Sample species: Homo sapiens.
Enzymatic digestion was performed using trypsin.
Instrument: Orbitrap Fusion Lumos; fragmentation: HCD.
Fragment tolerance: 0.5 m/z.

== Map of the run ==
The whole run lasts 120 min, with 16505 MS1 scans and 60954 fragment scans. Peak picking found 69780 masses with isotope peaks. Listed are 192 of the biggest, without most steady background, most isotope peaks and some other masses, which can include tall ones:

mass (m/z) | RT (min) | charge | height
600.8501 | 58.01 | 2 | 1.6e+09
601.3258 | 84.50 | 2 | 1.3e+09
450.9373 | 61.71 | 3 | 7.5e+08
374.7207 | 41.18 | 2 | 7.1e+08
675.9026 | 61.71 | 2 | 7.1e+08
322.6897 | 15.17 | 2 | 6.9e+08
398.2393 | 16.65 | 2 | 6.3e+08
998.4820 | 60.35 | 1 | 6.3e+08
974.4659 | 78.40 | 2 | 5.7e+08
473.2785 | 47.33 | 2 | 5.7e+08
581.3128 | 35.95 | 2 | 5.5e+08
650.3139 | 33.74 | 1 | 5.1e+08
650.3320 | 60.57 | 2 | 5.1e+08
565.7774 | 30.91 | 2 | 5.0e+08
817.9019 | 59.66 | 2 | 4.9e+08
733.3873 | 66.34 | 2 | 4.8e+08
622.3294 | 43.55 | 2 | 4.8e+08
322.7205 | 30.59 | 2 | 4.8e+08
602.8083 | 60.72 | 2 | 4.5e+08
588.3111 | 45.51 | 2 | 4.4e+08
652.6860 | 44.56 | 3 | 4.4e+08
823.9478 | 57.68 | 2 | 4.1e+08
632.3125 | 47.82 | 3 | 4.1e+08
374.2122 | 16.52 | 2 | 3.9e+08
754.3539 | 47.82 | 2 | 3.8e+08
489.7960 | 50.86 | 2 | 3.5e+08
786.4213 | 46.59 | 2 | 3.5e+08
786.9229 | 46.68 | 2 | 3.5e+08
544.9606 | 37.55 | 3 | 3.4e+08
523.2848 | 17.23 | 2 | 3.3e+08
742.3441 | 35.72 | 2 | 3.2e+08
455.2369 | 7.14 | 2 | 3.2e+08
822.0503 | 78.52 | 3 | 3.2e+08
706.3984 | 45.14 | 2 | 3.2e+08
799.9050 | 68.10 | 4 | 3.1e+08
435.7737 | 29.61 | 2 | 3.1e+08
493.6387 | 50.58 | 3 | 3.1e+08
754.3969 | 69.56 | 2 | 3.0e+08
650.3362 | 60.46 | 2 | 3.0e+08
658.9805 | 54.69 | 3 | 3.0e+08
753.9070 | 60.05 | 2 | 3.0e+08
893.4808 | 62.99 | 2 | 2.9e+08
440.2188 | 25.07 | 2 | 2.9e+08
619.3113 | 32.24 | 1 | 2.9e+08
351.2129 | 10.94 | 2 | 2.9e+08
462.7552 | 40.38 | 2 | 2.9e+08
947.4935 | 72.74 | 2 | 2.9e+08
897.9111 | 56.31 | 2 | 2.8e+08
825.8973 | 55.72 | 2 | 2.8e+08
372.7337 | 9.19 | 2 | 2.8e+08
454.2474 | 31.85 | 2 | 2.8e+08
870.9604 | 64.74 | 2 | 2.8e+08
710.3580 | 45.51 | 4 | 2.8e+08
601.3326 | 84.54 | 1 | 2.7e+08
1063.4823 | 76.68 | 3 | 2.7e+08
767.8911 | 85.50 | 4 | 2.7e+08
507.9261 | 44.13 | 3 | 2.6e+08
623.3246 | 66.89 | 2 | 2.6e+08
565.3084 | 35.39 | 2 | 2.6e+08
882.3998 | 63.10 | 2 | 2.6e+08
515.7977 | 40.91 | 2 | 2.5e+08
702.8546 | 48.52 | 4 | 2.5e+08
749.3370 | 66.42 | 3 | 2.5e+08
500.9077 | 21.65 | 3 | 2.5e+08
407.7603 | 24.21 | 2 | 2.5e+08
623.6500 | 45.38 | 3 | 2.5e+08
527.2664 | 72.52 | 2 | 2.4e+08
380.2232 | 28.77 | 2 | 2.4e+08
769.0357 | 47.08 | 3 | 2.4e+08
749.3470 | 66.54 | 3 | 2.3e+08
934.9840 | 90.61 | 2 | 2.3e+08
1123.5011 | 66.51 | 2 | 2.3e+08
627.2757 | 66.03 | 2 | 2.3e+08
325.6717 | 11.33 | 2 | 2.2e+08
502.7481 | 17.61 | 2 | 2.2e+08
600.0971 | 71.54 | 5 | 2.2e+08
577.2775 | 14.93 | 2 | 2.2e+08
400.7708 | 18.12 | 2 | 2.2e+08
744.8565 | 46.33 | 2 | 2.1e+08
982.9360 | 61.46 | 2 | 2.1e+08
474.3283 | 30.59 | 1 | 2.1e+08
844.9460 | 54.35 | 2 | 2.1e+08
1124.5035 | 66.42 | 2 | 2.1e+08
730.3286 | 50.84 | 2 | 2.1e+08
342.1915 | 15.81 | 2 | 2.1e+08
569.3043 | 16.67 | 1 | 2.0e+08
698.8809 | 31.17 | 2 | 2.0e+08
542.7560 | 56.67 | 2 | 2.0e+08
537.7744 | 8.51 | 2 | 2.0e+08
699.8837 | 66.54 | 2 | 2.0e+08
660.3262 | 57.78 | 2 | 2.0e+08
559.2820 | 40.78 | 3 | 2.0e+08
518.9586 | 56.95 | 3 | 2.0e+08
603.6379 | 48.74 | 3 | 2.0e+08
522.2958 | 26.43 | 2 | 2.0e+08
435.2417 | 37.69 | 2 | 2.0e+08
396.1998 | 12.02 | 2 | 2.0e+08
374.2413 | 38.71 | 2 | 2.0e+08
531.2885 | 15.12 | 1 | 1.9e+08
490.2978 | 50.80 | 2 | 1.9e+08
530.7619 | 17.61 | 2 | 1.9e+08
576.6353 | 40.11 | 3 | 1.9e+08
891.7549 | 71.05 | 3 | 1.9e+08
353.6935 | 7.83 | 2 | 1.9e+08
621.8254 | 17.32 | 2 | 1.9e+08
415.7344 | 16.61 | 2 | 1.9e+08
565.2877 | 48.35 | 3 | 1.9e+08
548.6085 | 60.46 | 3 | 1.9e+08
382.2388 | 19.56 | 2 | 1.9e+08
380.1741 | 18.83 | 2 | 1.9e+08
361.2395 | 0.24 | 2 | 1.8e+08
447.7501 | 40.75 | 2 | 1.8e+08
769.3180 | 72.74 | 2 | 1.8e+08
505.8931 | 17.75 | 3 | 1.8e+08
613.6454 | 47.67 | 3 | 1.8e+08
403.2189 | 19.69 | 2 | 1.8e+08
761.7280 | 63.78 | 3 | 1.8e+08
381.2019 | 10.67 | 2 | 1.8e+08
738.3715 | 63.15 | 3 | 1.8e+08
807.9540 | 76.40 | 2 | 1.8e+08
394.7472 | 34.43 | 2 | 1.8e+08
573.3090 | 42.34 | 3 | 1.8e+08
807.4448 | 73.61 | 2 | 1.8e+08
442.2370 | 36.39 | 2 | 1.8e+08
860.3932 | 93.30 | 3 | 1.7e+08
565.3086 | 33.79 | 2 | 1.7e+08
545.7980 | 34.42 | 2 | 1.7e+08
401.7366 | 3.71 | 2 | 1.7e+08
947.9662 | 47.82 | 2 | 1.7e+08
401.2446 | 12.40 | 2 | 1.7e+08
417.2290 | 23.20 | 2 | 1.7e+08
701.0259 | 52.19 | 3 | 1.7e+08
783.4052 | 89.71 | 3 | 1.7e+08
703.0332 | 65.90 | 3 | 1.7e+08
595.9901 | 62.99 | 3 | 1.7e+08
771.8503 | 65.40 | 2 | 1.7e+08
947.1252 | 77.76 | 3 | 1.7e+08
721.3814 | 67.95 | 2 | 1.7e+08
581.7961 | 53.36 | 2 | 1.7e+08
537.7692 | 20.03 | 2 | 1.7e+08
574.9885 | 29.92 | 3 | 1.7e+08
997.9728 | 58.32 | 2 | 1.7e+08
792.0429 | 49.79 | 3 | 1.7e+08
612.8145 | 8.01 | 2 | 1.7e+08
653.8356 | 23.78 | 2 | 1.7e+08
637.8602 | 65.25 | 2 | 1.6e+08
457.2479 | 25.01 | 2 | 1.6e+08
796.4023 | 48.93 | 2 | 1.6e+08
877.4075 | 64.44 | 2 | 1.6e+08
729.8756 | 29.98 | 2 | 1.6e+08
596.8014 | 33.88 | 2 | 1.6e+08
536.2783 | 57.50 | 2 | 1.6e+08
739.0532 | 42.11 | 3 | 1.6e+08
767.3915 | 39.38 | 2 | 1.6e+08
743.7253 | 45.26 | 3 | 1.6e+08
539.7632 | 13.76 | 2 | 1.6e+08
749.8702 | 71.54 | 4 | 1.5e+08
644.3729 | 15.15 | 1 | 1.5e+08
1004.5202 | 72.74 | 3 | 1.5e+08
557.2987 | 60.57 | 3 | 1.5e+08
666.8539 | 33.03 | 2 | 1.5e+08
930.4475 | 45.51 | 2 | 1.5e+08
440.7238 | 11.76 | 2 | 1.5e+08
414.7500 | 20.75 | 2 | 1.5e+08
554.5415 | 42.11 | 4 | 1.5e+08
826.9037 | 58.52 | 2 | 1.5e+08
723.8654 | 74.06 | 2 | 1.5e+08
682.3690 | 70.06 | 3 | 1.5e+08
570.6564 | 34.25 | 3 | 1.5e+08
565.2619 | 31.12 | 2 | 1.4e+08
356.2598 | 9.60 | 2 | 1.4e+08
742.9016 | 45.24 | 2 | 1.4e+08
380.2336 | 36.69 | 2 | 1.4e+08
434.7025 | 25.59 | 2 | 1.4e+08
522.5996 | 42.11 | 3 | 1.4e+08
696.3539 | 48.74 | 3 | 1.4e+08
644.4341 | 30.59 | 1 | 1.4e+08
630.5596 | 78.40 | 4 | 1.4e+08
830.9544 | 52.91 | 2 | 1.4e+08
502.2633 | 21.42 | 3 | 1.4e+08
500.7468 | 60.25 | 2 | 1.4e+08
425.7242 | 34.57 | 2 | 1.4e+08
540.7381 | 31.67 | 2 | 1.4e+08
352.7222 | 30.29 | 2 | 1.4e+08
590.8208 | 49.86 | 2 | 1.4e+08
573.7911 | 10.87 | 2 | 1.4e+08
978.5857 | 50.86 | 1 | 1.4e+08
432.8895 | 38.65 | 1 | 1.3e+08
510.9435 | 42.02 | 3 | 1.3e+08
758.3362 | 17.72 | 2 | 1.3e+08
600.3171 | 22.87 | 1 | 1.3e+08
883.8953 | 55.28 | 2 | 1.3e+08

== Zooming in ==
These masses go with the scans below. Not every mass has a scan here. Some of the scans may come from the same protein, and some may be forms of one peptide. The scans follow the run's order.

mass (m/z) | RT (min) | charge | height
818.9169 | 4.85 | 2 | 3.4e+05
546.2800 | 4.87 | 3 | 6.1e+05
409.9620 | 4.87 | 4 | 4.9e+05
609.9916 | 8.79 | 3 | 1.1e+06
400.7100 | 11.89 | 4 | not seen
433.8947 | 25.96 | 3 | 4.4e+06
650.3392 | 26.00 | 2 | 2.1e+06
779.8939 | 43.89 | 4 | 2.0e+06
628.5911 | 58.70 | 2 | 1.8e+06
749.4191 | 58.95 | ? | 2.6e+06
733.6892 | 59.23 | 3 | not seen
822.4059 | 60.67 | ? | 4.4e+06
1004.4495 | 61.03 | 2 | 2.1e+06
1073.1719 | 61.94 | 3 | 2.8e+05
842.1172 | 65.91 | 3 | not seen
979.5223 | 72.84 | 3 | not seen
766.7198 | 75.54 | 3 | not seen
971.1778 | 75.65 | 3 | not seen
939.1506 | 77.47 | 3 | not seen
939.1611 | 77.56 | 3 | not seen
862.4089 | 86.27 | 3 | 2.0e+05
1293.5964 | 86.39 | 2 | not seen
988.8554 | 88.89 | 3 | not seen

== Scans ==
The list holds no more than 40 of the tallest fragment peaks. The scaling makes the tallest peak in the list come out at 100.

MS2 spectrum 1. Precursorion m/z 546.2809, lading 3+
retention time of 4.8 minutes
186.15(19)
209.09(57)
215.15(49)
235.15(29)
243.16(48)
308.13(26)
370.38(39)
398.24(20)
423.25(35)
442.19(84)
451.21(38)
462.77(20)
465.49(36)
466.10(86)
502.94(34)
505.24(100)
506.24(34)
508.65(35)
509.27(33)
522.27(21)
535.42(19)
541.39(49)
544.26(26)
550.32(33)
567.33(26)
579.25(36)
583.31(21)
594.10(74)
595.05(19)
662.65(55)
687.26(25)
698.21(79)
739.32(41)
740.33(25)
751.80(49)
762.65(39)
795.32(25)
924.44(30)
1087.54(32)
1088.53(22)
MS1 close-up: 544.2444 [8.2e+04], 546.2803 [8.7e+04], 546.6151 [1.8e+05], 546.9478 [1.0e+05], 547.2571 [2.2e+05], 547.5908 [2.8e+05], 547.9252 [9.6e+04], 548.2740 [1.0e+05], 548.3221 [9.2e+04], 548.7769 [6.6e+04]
Explained peaks: y4 = 505.24, y6 +PH = 739.32, y6^2 = 370.38, y8 +GK = 924.44, y8^2 = 462.77, y9 +Y = 1087.54, y9^2 = 544.26, y10^2 +V = 594.10, y11^2 +H = 662.65, y11^3 = 442.19, y12^2 +A = 698.21, y13^2 +E = 762.65, y13^3 = 508.65, b2 +IE = 243.16, b4 +AH = 451.21, b5 +V = 550.32, y9-H2O^2 = 535.42, a2 = 215.15, a5 = 522.27, y4 M+1 = 506.24, y6 M+1 = 740.33, y9 M+1 = 1088.53
Candidate peptides:
1) IEAHVYGKPHPTC[Carbamidomethyl]K, 99%
Protein: Titin (TTN, Q8WZ42)

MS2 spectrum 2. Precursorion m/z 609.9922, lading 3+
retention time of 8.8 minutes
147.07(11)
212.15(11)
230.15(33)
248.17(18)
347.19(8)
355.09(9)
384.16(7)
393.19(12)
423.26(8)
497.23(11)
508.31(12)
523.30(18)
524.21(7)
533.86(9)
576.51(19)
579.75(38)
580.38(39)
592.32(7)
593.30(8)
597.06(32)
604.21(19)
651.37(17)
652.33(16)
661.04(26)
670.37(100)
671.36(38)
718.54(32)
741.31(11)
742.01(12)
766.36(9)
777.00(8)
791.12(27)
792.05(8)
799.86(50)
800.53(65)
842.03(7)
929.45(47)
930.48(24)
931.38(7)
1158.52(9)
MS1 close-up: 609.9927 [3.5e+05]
Explained peaks: y1 +K = 147.07, y2 +T = 248.17, y3 +V = 347.19, y6 +PPE = 670.37, y11^2 = 597.06, y12^2 +K = 661.04, y13^2 +D = 718.54, y14^2 +Y = 799.86, y14^3 = 533.86, y15^3 +K = 576.51, b2 +TK = 230.15, b3 +Y = 393.19, b4 +D = 508.31, b10 = 1158.52, b10^2 = 579.75, b13^2 +PPE = 741.31, y7-H2O^2 = 384.16, b2-H2O = 212.15, b14^2 or y14-H2O^2 = 791.12, precursor-H2O^3 = 604.21, y6 M+1 = 671.36
Candidate peptides:
1) TKYDKPGRPDPPEVTK, 99%
Protein: Titin (TTN, Q8WZ42)

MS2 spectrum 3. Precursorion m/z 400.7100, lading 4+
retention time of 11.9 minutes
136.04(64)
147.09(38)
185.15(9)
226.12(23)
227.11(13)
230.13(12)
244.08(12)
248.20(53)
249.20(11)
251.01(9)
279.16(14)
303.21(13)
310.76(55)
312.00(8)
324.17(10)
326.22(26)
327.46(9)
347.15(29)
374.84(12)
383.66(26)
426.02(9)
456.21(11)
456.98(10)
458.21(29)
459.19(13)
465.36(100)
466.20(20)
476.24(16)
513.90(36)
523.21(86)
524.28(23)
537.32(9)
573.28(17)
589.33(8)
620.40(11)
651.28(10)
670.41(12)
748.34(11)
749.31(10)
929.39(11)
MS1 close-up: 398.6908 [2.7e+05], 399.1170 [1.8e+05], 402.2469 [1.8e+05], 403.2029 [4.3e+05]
Explained peaks: y1 +K = 147.09, y2 +T = 248.20, y3 +V = 347.15, y4 +E = 476.24, y5 +P = 573.28, y6 +P = 670.41, b2 +YD = 279.16, b8 = 929.39, b8^2 = 465.36, b8^3 = 310.76, b9^2 +P = 513.90, y2-H2O = 230.13, y4-H2O = 458.21, b8-H2O^2 = 456.21, a2 = 251.01, imm Y = 136.04
Candidate peptides:
1) YDKPGRPDPPEVTK with an M+1 precursor, 99%
Protein: Titin (TTN, Q8WZ42)

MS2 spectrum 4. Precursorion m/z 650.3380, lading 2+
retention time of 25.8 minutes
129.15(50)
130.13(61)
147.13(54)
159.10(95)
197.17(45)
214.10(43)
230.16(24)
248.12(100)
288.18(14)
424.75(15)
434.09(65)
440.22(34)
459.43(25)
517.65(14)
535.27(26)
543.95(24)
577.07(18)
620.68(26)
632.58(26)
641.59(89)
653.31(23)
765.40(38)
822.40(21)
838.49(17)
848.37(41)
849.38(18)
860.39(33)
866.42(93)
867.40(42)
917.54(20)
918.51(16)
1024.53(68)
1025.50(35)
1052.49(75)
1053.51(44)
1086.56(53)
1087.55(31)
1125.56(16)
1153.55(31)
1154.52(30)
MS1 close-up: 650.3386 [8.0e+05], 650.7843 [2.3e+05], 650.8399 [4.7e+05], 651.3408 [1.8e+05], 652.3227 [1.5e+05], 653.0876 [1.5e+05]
Explained peaks: y1 +K = 147.13, y2 +T = 248.12, y3 +W = 434.09, y4 +T = 535.27, y7 +PDI = 860.39, y9 +PE = 1086.56, y9^2 = 543.95, b2 +GR = 214.10, b4 +PE = 440.22, b7 +PDI = 765.40, b8 +T = 866.42, b9 +W = 1052.49, b10 +T = 1153.55, y1-H2O = 129.15, y2-H2O = 230.16, b2-NH3 = 197.17, b8-H2O = 848.37, b8-H2O^2 = 424.75, a8 = 838.49, a10 = 1125.56, precursor-H2O^2 = 641.59, imm W = 159.10, b8 M+1 = 867.40, b9 M+1 = 1053.51, y9 M+1 = 1087.55
Candidate peptides:
1) GRPEPDITWTK, 99%
Protein: Titin (TTN, Q8WZ42)

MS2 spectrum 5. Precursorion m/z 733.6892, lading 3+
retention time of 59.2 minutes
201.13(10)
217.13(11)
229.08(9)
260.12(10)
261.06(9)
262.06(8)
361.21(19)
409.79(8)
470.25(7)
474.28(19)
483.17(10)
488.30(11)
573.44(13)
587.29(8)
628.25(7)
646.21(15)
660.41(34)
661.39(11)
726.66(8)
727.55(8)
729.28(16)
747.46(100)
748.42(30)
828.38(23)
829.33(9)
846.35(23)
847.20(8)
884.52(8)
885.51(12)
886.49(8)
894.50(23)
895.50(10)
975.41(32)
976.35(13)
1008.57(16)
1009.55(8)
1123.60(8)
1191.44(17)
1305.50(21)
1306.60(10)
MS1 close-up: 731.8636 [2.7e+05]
Explained peaks: y2 +IK = 260.12, y3 +T = 361.21, y4 +L = 474.28, y5 +V = 573.44, y6 +S = 660.41, y7 +S = 747.46, y8 +F = 894.50, y9 +N = 1008.57, y10 +D = 1123.60, b2 +TD = 217.13, b4 +EH = 483.17, b5 +Y = 646.21, b7 +TV = 846.35, b8 +E = 975.41, b8^2 = 488.30, b10 +TD = 1191.44, b11 +N = 1305.50, b5-H2O = 628.25, b6-H2O = 729.28, b7-H2O = 828.38, b10-H2O^2 = 587.29, b12^2 or y13^2 = 726.66, y6 M+1 = 661.39, y7 M+1 = 748.42, b7-H2O M+1 = 829.33, b7 M+1 = 847.20, y8 M+1 = 895.50, b8 M+1 = 976.35, y9 M+1 = 1009.55, b11 M+1 = 1306.60
Candidate peptides:
1) TDEHYTVETDNFSSVLTIK, 99%
Protein: Titin (TTN, Q8WZ42)

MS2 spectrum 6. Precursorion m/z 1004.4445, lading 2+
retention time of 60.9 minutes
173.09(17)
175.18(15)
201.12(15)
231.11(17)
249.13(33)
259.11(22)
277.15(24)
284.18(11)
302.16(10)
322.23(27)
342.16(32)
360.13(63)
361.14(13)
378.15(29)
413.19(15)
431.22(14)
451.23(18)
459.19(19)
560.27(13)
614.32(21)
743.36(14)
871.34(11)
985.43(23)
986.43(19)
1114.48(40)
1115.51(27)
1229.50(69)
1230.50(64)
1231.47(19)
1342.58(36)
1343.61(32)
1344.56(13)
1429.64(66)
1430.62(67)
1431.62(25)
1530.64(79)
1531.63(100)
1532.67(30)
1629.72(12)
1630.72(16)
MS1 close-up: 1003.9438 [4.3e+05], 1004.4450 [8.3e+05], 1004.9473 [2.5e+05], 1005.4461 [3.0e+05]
Explained peaks: y1 +R = 175.18, y2 +F = 322.23, y3 +E = 451.23, y4 +Y = 614.32, y5 +E = 743.36, y6 +Q = 871.34, y7 +N[Deamidated] = 986.43, y8 +E = 1115.51, y9 +D = 1230.50, y10 +L = 1343.61, y11 +S = 1430.62, y12 +T = 1531.63, y13 +V = 1630.72, b2 +EF = 277.15, b3 +T = 378.15, b2-H2O = 259.11, b3-H2O = 360.13, b4-H2O = 459.19, b5-H2O = 560.27, a2 = 249.13, b3-H2O M+1 = 361.14, y9 M+1 = 1231.47, y10 M+1 = 1344.56, y11 M+1 = 1431.62, y12 M+1 = 1532.67
Candidate peptides:
1) EFTVTSLDEN[Deamidated]QEYEFR, 70%
2) EFTVTSLDENQEYEFR with an M+1 precursor, 5%
3) EFTVTSLDENQ[Deamidated]EYEFR, 5%
4) anything else, 20%
Protein: Titin (TTN, Q8WZ42)

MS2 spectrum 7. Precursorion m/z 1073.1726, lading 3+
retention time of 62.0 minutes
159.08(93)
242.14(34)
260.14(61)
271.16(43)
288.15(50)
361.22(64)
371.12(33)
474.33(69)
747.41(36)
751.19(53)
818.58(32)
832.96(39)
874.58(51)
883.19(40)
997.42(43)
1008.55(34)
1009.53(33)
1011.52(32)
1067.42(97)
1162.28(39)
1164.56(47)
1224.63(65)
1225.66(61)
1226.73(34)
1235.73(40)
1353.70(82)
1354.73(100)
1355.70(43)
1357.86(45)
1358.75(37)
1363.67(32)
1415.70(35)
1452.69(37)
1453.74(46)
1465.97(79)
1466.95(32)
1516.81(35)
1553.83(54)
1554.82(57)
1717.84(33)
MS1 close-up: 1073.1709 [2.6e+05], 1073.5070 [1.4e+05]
Explained peaks: y3 +TIK = 361.22, y4 +L = 474.33, y7 +SSV = 747.41, y9 +N[Deamidated]F = 1009.53, y11 +TD = 1225.66, y12 +E = 1354.73, y13 +V = 1453.74, y14 +T = 1554.82, y15 +Y = 1717.84, y20^2 = 1164.56, y24^2 = 1357.86, y26^2 +TD = 1465.97, y27^3 +T = 1011.52, b2 +WT = 288.15, b12 = 1363.67, b13^2 +H = 751.19, b15^2 +YT = 883.19, b17^2 +VE = 997.42, y2-H2O = 242.14, y2 or a2 = 260.14, precursor-H2O^3 = 1067.42, imm W = 159.08, y11 M+1 = 1226.73, y12 M+1 = 1355.70
Candidate peptides:
1) WTTDGSEIKTDEHYTVETDN[Deamidated]FSSVLTIK, 40%
2) anything else, 60%
Protein: Titin (TTN, Q8WZ42), if the peptide is right

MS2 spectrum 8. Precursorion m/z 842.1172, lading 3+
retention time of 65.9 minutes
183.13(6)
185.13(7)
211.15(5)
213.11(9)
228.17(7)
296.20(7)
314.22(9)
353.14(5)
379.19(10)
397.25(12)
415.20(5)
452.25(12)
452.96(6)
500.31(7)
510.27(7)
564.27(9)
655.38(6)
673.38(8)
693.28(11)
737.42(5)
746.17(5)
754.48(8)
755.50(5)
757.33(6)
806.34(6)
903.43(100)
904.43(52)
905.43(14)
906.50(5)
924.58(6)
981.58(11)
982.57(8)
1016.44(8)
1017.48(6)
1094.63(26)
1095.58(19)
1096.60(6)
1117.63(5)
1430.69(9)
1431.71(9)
Explained peaks: y4 = 564.27, y5 +E = 693.28, y6 +I = 806.34, y7 +P = 903.43, y7^2 = 452.25, y8 +I = 1016.44, y9 +T = 1117.63, y12 +PDT = 1430.69, b2 +VK = 228.17, b6 = 655.38, b7 +V = 754.48, b9 +GL = 924.58, b10 +G = 981.58, b11 +L = 1094.63, b2-NH3 = 211.15, b7-NH3 = 737.42, b8-H2O^2 = 397.25, b15-H2O^2 = 746.17, y7 M+1 = 904.43, b10 M+1 = 982.57, y8 M+1 = 1017.48, b11 M+1 = 1095.58, y12 M+1 = 1431.71
Candidate peptides:
1) VKAENIVGLGLPDTTIPIEC[Carbamidomethyl]QEK, 99%
Protein: Titin (TTN, Q8WZ42)

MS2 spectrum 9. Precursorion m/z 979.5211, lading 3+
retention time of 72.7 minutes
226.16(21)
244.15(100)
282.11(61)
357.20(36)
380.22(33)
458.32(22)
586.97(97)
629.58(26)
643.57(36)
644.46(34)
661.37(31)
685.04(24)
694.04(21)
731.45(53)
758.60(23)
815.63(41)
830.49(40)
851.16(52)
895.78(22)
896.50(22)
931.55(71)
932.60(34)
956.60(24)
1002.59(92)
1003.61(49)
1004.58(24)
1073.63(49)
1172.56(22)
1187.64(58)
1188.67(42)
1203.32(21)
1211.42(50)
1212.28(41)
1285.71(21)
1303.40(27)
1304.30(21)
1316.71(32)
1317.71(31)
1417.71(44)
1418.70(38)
Explained peaks: y2 +PK = 244.15, y3 +L = 357.20, y4 +T = 458.32, y6 +SW = 731.45, y7 +V = 830.49, y8 +T = 931.55, y9 +A = 1002.59, y10 +A = 1073.63, y11 +N = 1187.64, y12 +E = 1316.71, y13 +T = 1417.71, y23^2 = 1211.42, y25^2 +PS = 1303.40, y2-H2O = 226.16, b12-H2O = 1172.56, y26-H2O^3 or y26-NH3^3 = 895.78, y11 M+1 = 1188.67, y12 M+1 = 1317.71, y13 M+1 = 1418.70
Candidate peptides:
1) FSPPSPPGKPVVTDITENAATVSWTLPK, 99%
Protein: Titin (TTN, Q8WZ42)

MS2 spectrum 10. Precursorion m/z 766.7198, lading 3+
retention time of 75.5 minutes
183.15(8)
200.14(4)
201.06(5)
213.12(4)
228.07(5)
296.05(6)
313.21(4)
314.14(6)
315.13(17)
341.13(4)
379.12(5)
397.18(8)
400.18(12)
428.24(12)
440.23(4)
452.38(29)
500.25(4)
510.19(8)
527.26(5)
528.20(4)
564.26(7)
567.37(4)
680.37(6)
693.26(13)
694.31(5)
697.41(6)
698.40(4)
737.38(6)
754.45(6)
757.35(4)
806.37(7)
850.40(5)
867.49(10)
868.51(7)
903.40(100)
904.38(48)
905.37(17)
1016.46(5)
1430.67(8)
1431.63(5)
Explained peaks: y4 = 564.26, y5 +E = 693.26, y6 +I = 806.37, y7 +P = 903.40, y7^2 = 452.38, y8 +I = 1016.46, y12 = 1430.67, b2 +AE = 201.06, b3 +N = 315.13, b4 +I = 428.24, b5 +V = 527.26, b7 +GL = 697.41, b8 +G = 754.45, b2-H2O = 183.15, b5-NH3 = 510.19, b6-NH3 = 567.37, b7-NH3 = 680.37, b9-NH3 = 850.40, a4 = 400.18, b9 or b17^2 = 867.49, y5 M+1 = 694.31, y7 M+1 = 904.38, y12 M+1 = 1431.63
Candidate peptides:
1) AENIVGLGLPDTTIPIEC[Carbamidomethyl]QEK with an M+1 precursor, 40%
2) anything else, 60%
Protein: Titin (TTN, Q8WZ42), if the peptide is right

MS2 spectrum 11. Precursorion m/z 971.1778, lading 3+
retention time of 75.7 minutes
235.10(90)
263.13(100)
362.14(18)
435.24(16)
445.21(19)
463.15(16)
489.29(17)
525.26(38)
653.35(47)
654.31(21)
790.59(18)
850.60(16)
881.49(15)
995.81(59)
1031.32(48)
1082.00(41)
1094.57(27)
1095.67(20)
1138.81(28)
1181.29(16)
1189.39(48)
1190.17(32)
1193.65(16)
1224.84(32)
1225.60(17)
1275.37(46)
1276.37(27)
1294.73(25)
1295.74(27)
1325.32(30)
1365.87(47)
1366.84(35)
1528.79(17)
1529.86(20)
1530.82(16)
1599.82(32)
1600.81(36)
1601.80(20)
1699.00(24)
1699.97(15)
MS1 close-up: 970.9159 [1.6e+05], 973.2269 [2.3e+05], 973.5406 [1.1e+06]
Explained peaks: y5 = 525.26, y6 +K = 653.35, y8 +LD = 881.49, y12 = 1295.74, y14 +YA = 1529.86, y15 +A = 1600.81, y19^2 = 995.81, y20^2 +A = 1031.32, y21^2 +T = 1082.00, y23^2 +TN = 1189.39, y24^2 +A = 1224.84, y25^2 +T = 1275.37, y26^2 +V = 1325.32, b2 +YV = 263.13, b3 +V = 362.14, b4 +T = 463.15, y27-H2O^2 = 1365.87, b4-H2O = 445.21, a2 = 235.10, a4 = 435.24, y16^2 or b17-H2O^2 = 850.60, y6 M+1 = 654.31, y14 M+1 = 1530.82, y15 M+1 = 1601.80
Candidate peptides:
1) YVVTATNTAGSFVAYATVN[Deamidated]VLDKPGPVR, 40%
2) YVVTATN[Deamidated]TAGSFVAYATVNVLDKPGPVR, 20%
3) anything else, 40%
Protein: Titin (TTN, Q8WZ42), if the peptide is right

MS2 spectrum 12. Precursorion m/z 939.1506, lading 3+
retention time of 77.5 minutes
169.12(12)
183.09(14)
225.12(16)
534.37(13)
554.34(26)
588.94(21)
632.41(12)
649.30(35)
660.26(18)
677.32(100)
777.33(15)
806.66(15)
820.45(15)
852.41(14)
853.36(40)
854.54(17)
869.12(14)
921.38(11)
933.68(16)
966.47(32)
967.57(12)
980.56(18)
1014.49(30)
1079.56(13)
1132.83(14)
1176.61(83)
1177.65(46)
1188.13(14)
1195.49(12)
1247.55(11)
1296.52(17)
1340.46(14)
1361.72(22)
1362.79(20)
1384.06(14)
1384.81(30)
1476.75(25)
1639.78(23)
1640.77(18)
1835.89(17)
Explained peaks: y4 = 534.37, y7 +GYV = 853.36, y8 +I = 966.47, y9 +I = 1079.56, y11 +AP = 1247.55, y13 +GG = 1361.72, y14 +D = 1476.75, y17 +PVY = 1835.89, y24^2 = 1296.52, b2 +HS = 225.12, b8 = 852.41, b9 +K = 980.56, b17^2 = 869.12, b7-H2O = 777.33, b11^2 or y10^2 = 588.94, y15^2 or b16^2 = 820.45, y21^2 or b22-H2O^2 = 1132.83, y10 or b11 = 1176.61, y15 or b16 = 1639.78, y7 M+1 = 854.54, y8 M+1 = 967.57, y13 M+1 = 1362.79
Candidate peptides:
1) HSITLGWGKPVYDGGAPIIGYVVEMR, 90%
Protein: Titin (TTN, Q8WZ42)

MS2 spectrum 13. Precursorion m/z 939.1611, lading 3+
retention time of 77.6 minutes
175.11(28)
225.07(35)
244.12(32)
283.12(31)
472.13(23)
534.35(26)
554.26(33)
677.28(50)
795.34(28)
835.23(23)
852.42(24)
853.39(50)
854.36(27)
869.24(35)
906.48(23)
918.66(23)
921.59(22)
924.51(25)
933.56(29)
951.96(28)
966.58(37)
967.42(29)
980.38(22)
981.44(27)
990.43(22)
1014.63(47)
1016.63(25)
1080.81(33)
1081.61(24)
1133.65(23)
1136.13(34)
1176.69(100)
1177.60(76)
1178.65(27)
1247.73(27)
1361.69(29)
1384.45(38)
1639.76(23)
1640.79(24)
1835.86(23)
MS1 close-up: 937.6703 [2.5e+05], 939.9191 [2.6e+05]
The same precursor as scan 12 and at about the same time. The peaks in common include that scan's b2, b8, b17^2, y7, y8, y11, y13 and y17.
Explained peaks: y1 +R = 175.11, y7 = 853.39, y8 +I = 966.58, y11 +API = 1247.73, y13 +GG = 1361.69, y17 = 1835.86, y17^2 = 918.66, b2 +HS = 225.07, b7 = 795.34, b8 +G = 852.42, b17^2 = 869.24, y4 or b5-H2O = 534.35, y10 or b11 = 1176.69, y15 or b16 = 1639.76, precursor-H2O^3 = 933.56, y7 M+1 = 854.36, y8 M+1 = 967.42
Candidate peptides:
1) HSITLGWGKPVYDGGAPIIGYVVEMR, 99%
Protein: Titin (TTN, Q8WZ42)

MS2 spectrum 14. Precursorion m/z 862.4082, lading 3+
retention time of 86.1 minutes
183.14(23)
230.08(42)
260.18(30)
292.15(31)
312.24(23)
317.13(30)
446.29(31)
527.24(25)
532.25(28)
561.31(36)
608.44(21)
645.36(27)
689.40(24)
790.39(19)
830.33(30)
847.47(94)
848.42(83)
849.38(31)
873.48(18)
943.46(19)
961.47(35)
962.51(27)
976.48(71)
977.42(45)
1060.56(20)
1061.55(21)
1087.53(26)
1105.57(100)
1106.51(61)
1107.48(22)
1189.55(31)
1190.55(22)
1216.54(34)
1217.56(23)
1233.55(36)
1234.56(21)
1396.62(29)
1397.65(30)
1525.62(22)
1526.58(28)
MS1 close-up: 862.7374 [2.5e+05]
Explained peaks: y2 +IK = 260.18, y3 +W = 446.29, y4 +D = 561.31, y5 +Q = 689.40, y6 +T = 790.39, y7 +G = 847.47, y8 +E = 976.48, y9 +E = 1105.57, y10 +Q = 1233.55, y11 +Y = 1396.62, y12 +E = 1525.62, b3 +DGG = 230.08, b4 +S = 317.13, b6 +PI = 527.24, b10 = 961.47, b11 +V = 1060.56, b12 +E = 1189.55, y9-H2O = 1087.53, y10-NH3 = 1216.54, b9-H2O = 830.33, b10-H2O = 943.46, b20-H2O^2 = 1061.55, b10 M+1 = 962.51, y8 M+1 = 977.42, y9 M+1 = 1106.51, b12 M+1 = 1190.55, y10-NH3 M+1 = 1217.56, y10 M+1 = 1234.56, y11 M+1 = 1397.65
Candidate peptides:
1) DGGSPITGYLVEYQEEGTQDWIK, 99%
Protein: Titin (TTN, Q8WZ42)

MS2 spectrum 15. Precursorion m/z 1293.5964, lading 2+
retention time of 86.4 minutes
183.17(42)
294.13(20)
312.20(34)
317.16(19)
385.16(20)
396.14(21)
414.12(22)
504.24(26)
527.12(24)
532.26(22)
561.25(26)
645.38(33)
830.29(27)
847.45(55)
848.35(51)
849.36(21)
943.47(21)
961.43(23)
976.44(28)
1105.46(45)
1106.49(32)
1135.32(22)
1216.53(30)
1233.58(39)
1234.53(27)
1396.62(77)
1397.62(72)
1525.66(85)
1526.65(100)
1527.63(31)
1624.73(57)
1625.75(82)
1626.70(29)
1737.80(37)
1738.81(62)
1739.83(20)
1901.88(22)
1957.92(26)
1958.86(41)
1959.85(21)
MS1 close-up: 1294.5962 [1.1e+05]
Against scan 14, this peptide measures about 0.98 Da heavier. The peaks in common include that scan's b4, b6, b10, y4, y7, y8 and y9.
Explained peaks: y4 = 561.25, y7 +GTQ = 847.45, y8 +E = 976.44, y9 +E = 1105.46, y10 +Q[Deamidated] = 1234.53, y11 +Y = 1397.62, y12 +E = 1526.65, y13 +V = 1625.75, y14 +L = 1738.81, y15 +Y = 1901.88, y16 +G = 1958.86, b4 = 317.16, b5 +P = 414.12, b6 +I = 527.12, b10 = 961.43, y10-H2O = 1216.53, b5-H2O = 396.14, b10-H2O = 943.47, b9-H2O or y7-NH3 = 830.29, y9 M+1 = 1106.49, y12 M+1 = 1527.63, y13 M+1 = 1626.70, y16 M+1 = 1959.85
Candidate peptides:
1) DGGSPITGYLVEYQ[Deamidated]EEGTQDWIK, 80%
2) DGGSPITGYLVEYQEEGTQDWIK with an M+1 precursor, 10%
3) anything else, 10%
Protein: Titin (TTN, Q8WZ42)

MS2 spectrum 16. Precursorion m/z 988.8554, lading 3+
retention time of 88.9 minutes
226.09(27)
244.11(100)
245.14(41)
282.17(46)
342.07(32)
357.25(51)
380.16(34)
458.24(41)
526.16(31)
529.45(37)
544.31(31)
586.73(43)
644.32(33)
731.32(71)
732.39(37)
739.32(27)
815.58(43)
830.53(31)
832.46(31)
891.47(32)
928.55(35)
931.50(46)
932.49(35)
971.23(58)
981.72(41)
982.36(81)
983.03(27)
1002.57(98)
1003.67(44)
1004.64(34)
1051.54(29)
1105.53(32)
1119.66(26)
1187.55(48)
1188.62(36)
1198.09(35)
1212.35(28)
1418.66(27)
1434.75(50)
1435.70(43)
Explained peaks: y2 +PK = 244.11, y3 +L = 357.25, y4 +T = 458.24, y5 +W = 644.32, y6 +S = 731.32, y7 +V = 830.53, y8 +T = 931.50, y9 +A = 1002.57, y11 +NA = 1187.55, b5 = 544.31, b11 = 1119.66, b14 +VTD = 1434.75, b19^2 = 982.36, y2-H2O = 226.09, b3-H2O = 342.07, b5-H2O = 526.16, precursor-H2O^3 = 983.03, y6 M+1 = 732.39, y8 M+1 = 932.49, y9 M+1 = 1003.67, y11 M+1 = 1188.62, b14 M+1 = 1435.70
Candidate peptides:
1) [Formyl]-FSPPSPPGKPVVTDITENAATVSWTLPK, 35%
2) anything else, 65%
Protein: Titin (TTN, Q8WZ42), if the peptide is right

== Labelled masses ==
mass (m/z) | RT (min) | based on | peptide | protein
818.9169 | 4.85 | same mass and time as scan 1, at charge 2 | IEAHVYGKPHPTC[Carbamidomethyl]K | TTN
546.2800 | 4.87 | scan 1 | IEAHVYGKPHPTC[Carbamidomethyl]K | TTN
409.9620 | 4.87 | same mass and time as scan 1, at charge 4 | IEAHVYGKPHPTC[Carbamidomethyl]K | TTN
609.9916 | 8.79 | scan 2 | TKYDKPGRPDPPEVTK | TTN
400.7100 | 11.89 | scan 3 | YDKPGRPDPPEVTK with an M+1 precursor | TTN
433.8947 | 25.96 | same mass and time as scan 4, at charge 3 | GRPEPDITWTK | TTN
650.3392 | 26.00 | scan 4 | GRPEPDITWTK | TTN
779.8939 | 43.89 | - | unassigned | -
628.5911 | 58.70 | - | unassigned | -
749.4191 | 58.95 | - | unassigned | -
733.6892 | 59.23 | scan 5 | TDEHYTVETDNFSSVLTIK | TTN
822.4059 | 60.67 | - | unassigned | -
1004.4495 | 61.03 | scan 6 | EFTVTSLDEN[Deamidated]QEYEFR (modification uncertain) | TTN
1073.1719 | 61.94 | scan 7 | WTTDGSEIKTDEHYTVETDN[Deamidated]FSSVLTIK (only a guess) | TTN, if the peptide is right
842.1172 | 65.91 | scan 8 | VKAENIVGLGLPDTTIPIEC[Carbamidomethyl]QEK | TTN
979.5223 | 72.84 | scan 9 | FSPPSPPGKPVVTDITENAATVSWTLPK | TTN
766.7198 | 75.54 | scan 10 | AENIVGLGLPDTTIPIEC[Carbamidomethyl]QEK with an M+1 precursor (only a guess) | TTN, if the peptide is right
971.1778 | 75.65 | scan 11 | YVVTATNTAGSFVAYATVN[Deamidated]VLDKPGPVR (only a guess) | TTN, if the peptide is right
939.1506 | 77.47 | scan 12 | HSITLGWGKPVYDGGAPIIGYVVEMR | TTN
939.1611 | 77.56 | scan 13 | HSITLGWGKPVYDGGAPIIGYVVEMR | TTN
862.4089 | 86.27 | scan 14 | DGGSPITGYLVEYQEEGTQDWIK | TTN
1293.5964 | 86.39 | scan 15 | DGGSPITGYLVEYQ[Deamidated]EEGTQDWIK (uncertain) | TTN
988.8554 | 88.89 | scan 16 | [Formyl]-FSPPSPPGKPVVTDITENAATVSWTLPK (only a guess) | TTN, if the peptide is right

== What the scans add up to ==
- Scans 1, 2, 3, 4, 5, 6, 8, 9, 12, 13, 14 and 15: 10 peptides of Titin (TTN, Q8WZ42). These scans cover residues 18363-18385, 18409-18431, 18480-18498, 18628-18655, 18861-18871, 19318-19333, 19438-19463, 19488-19503 and 19845-19858 of its 34350 residues. Scans 7, 10, 11 and 16 may belong here too.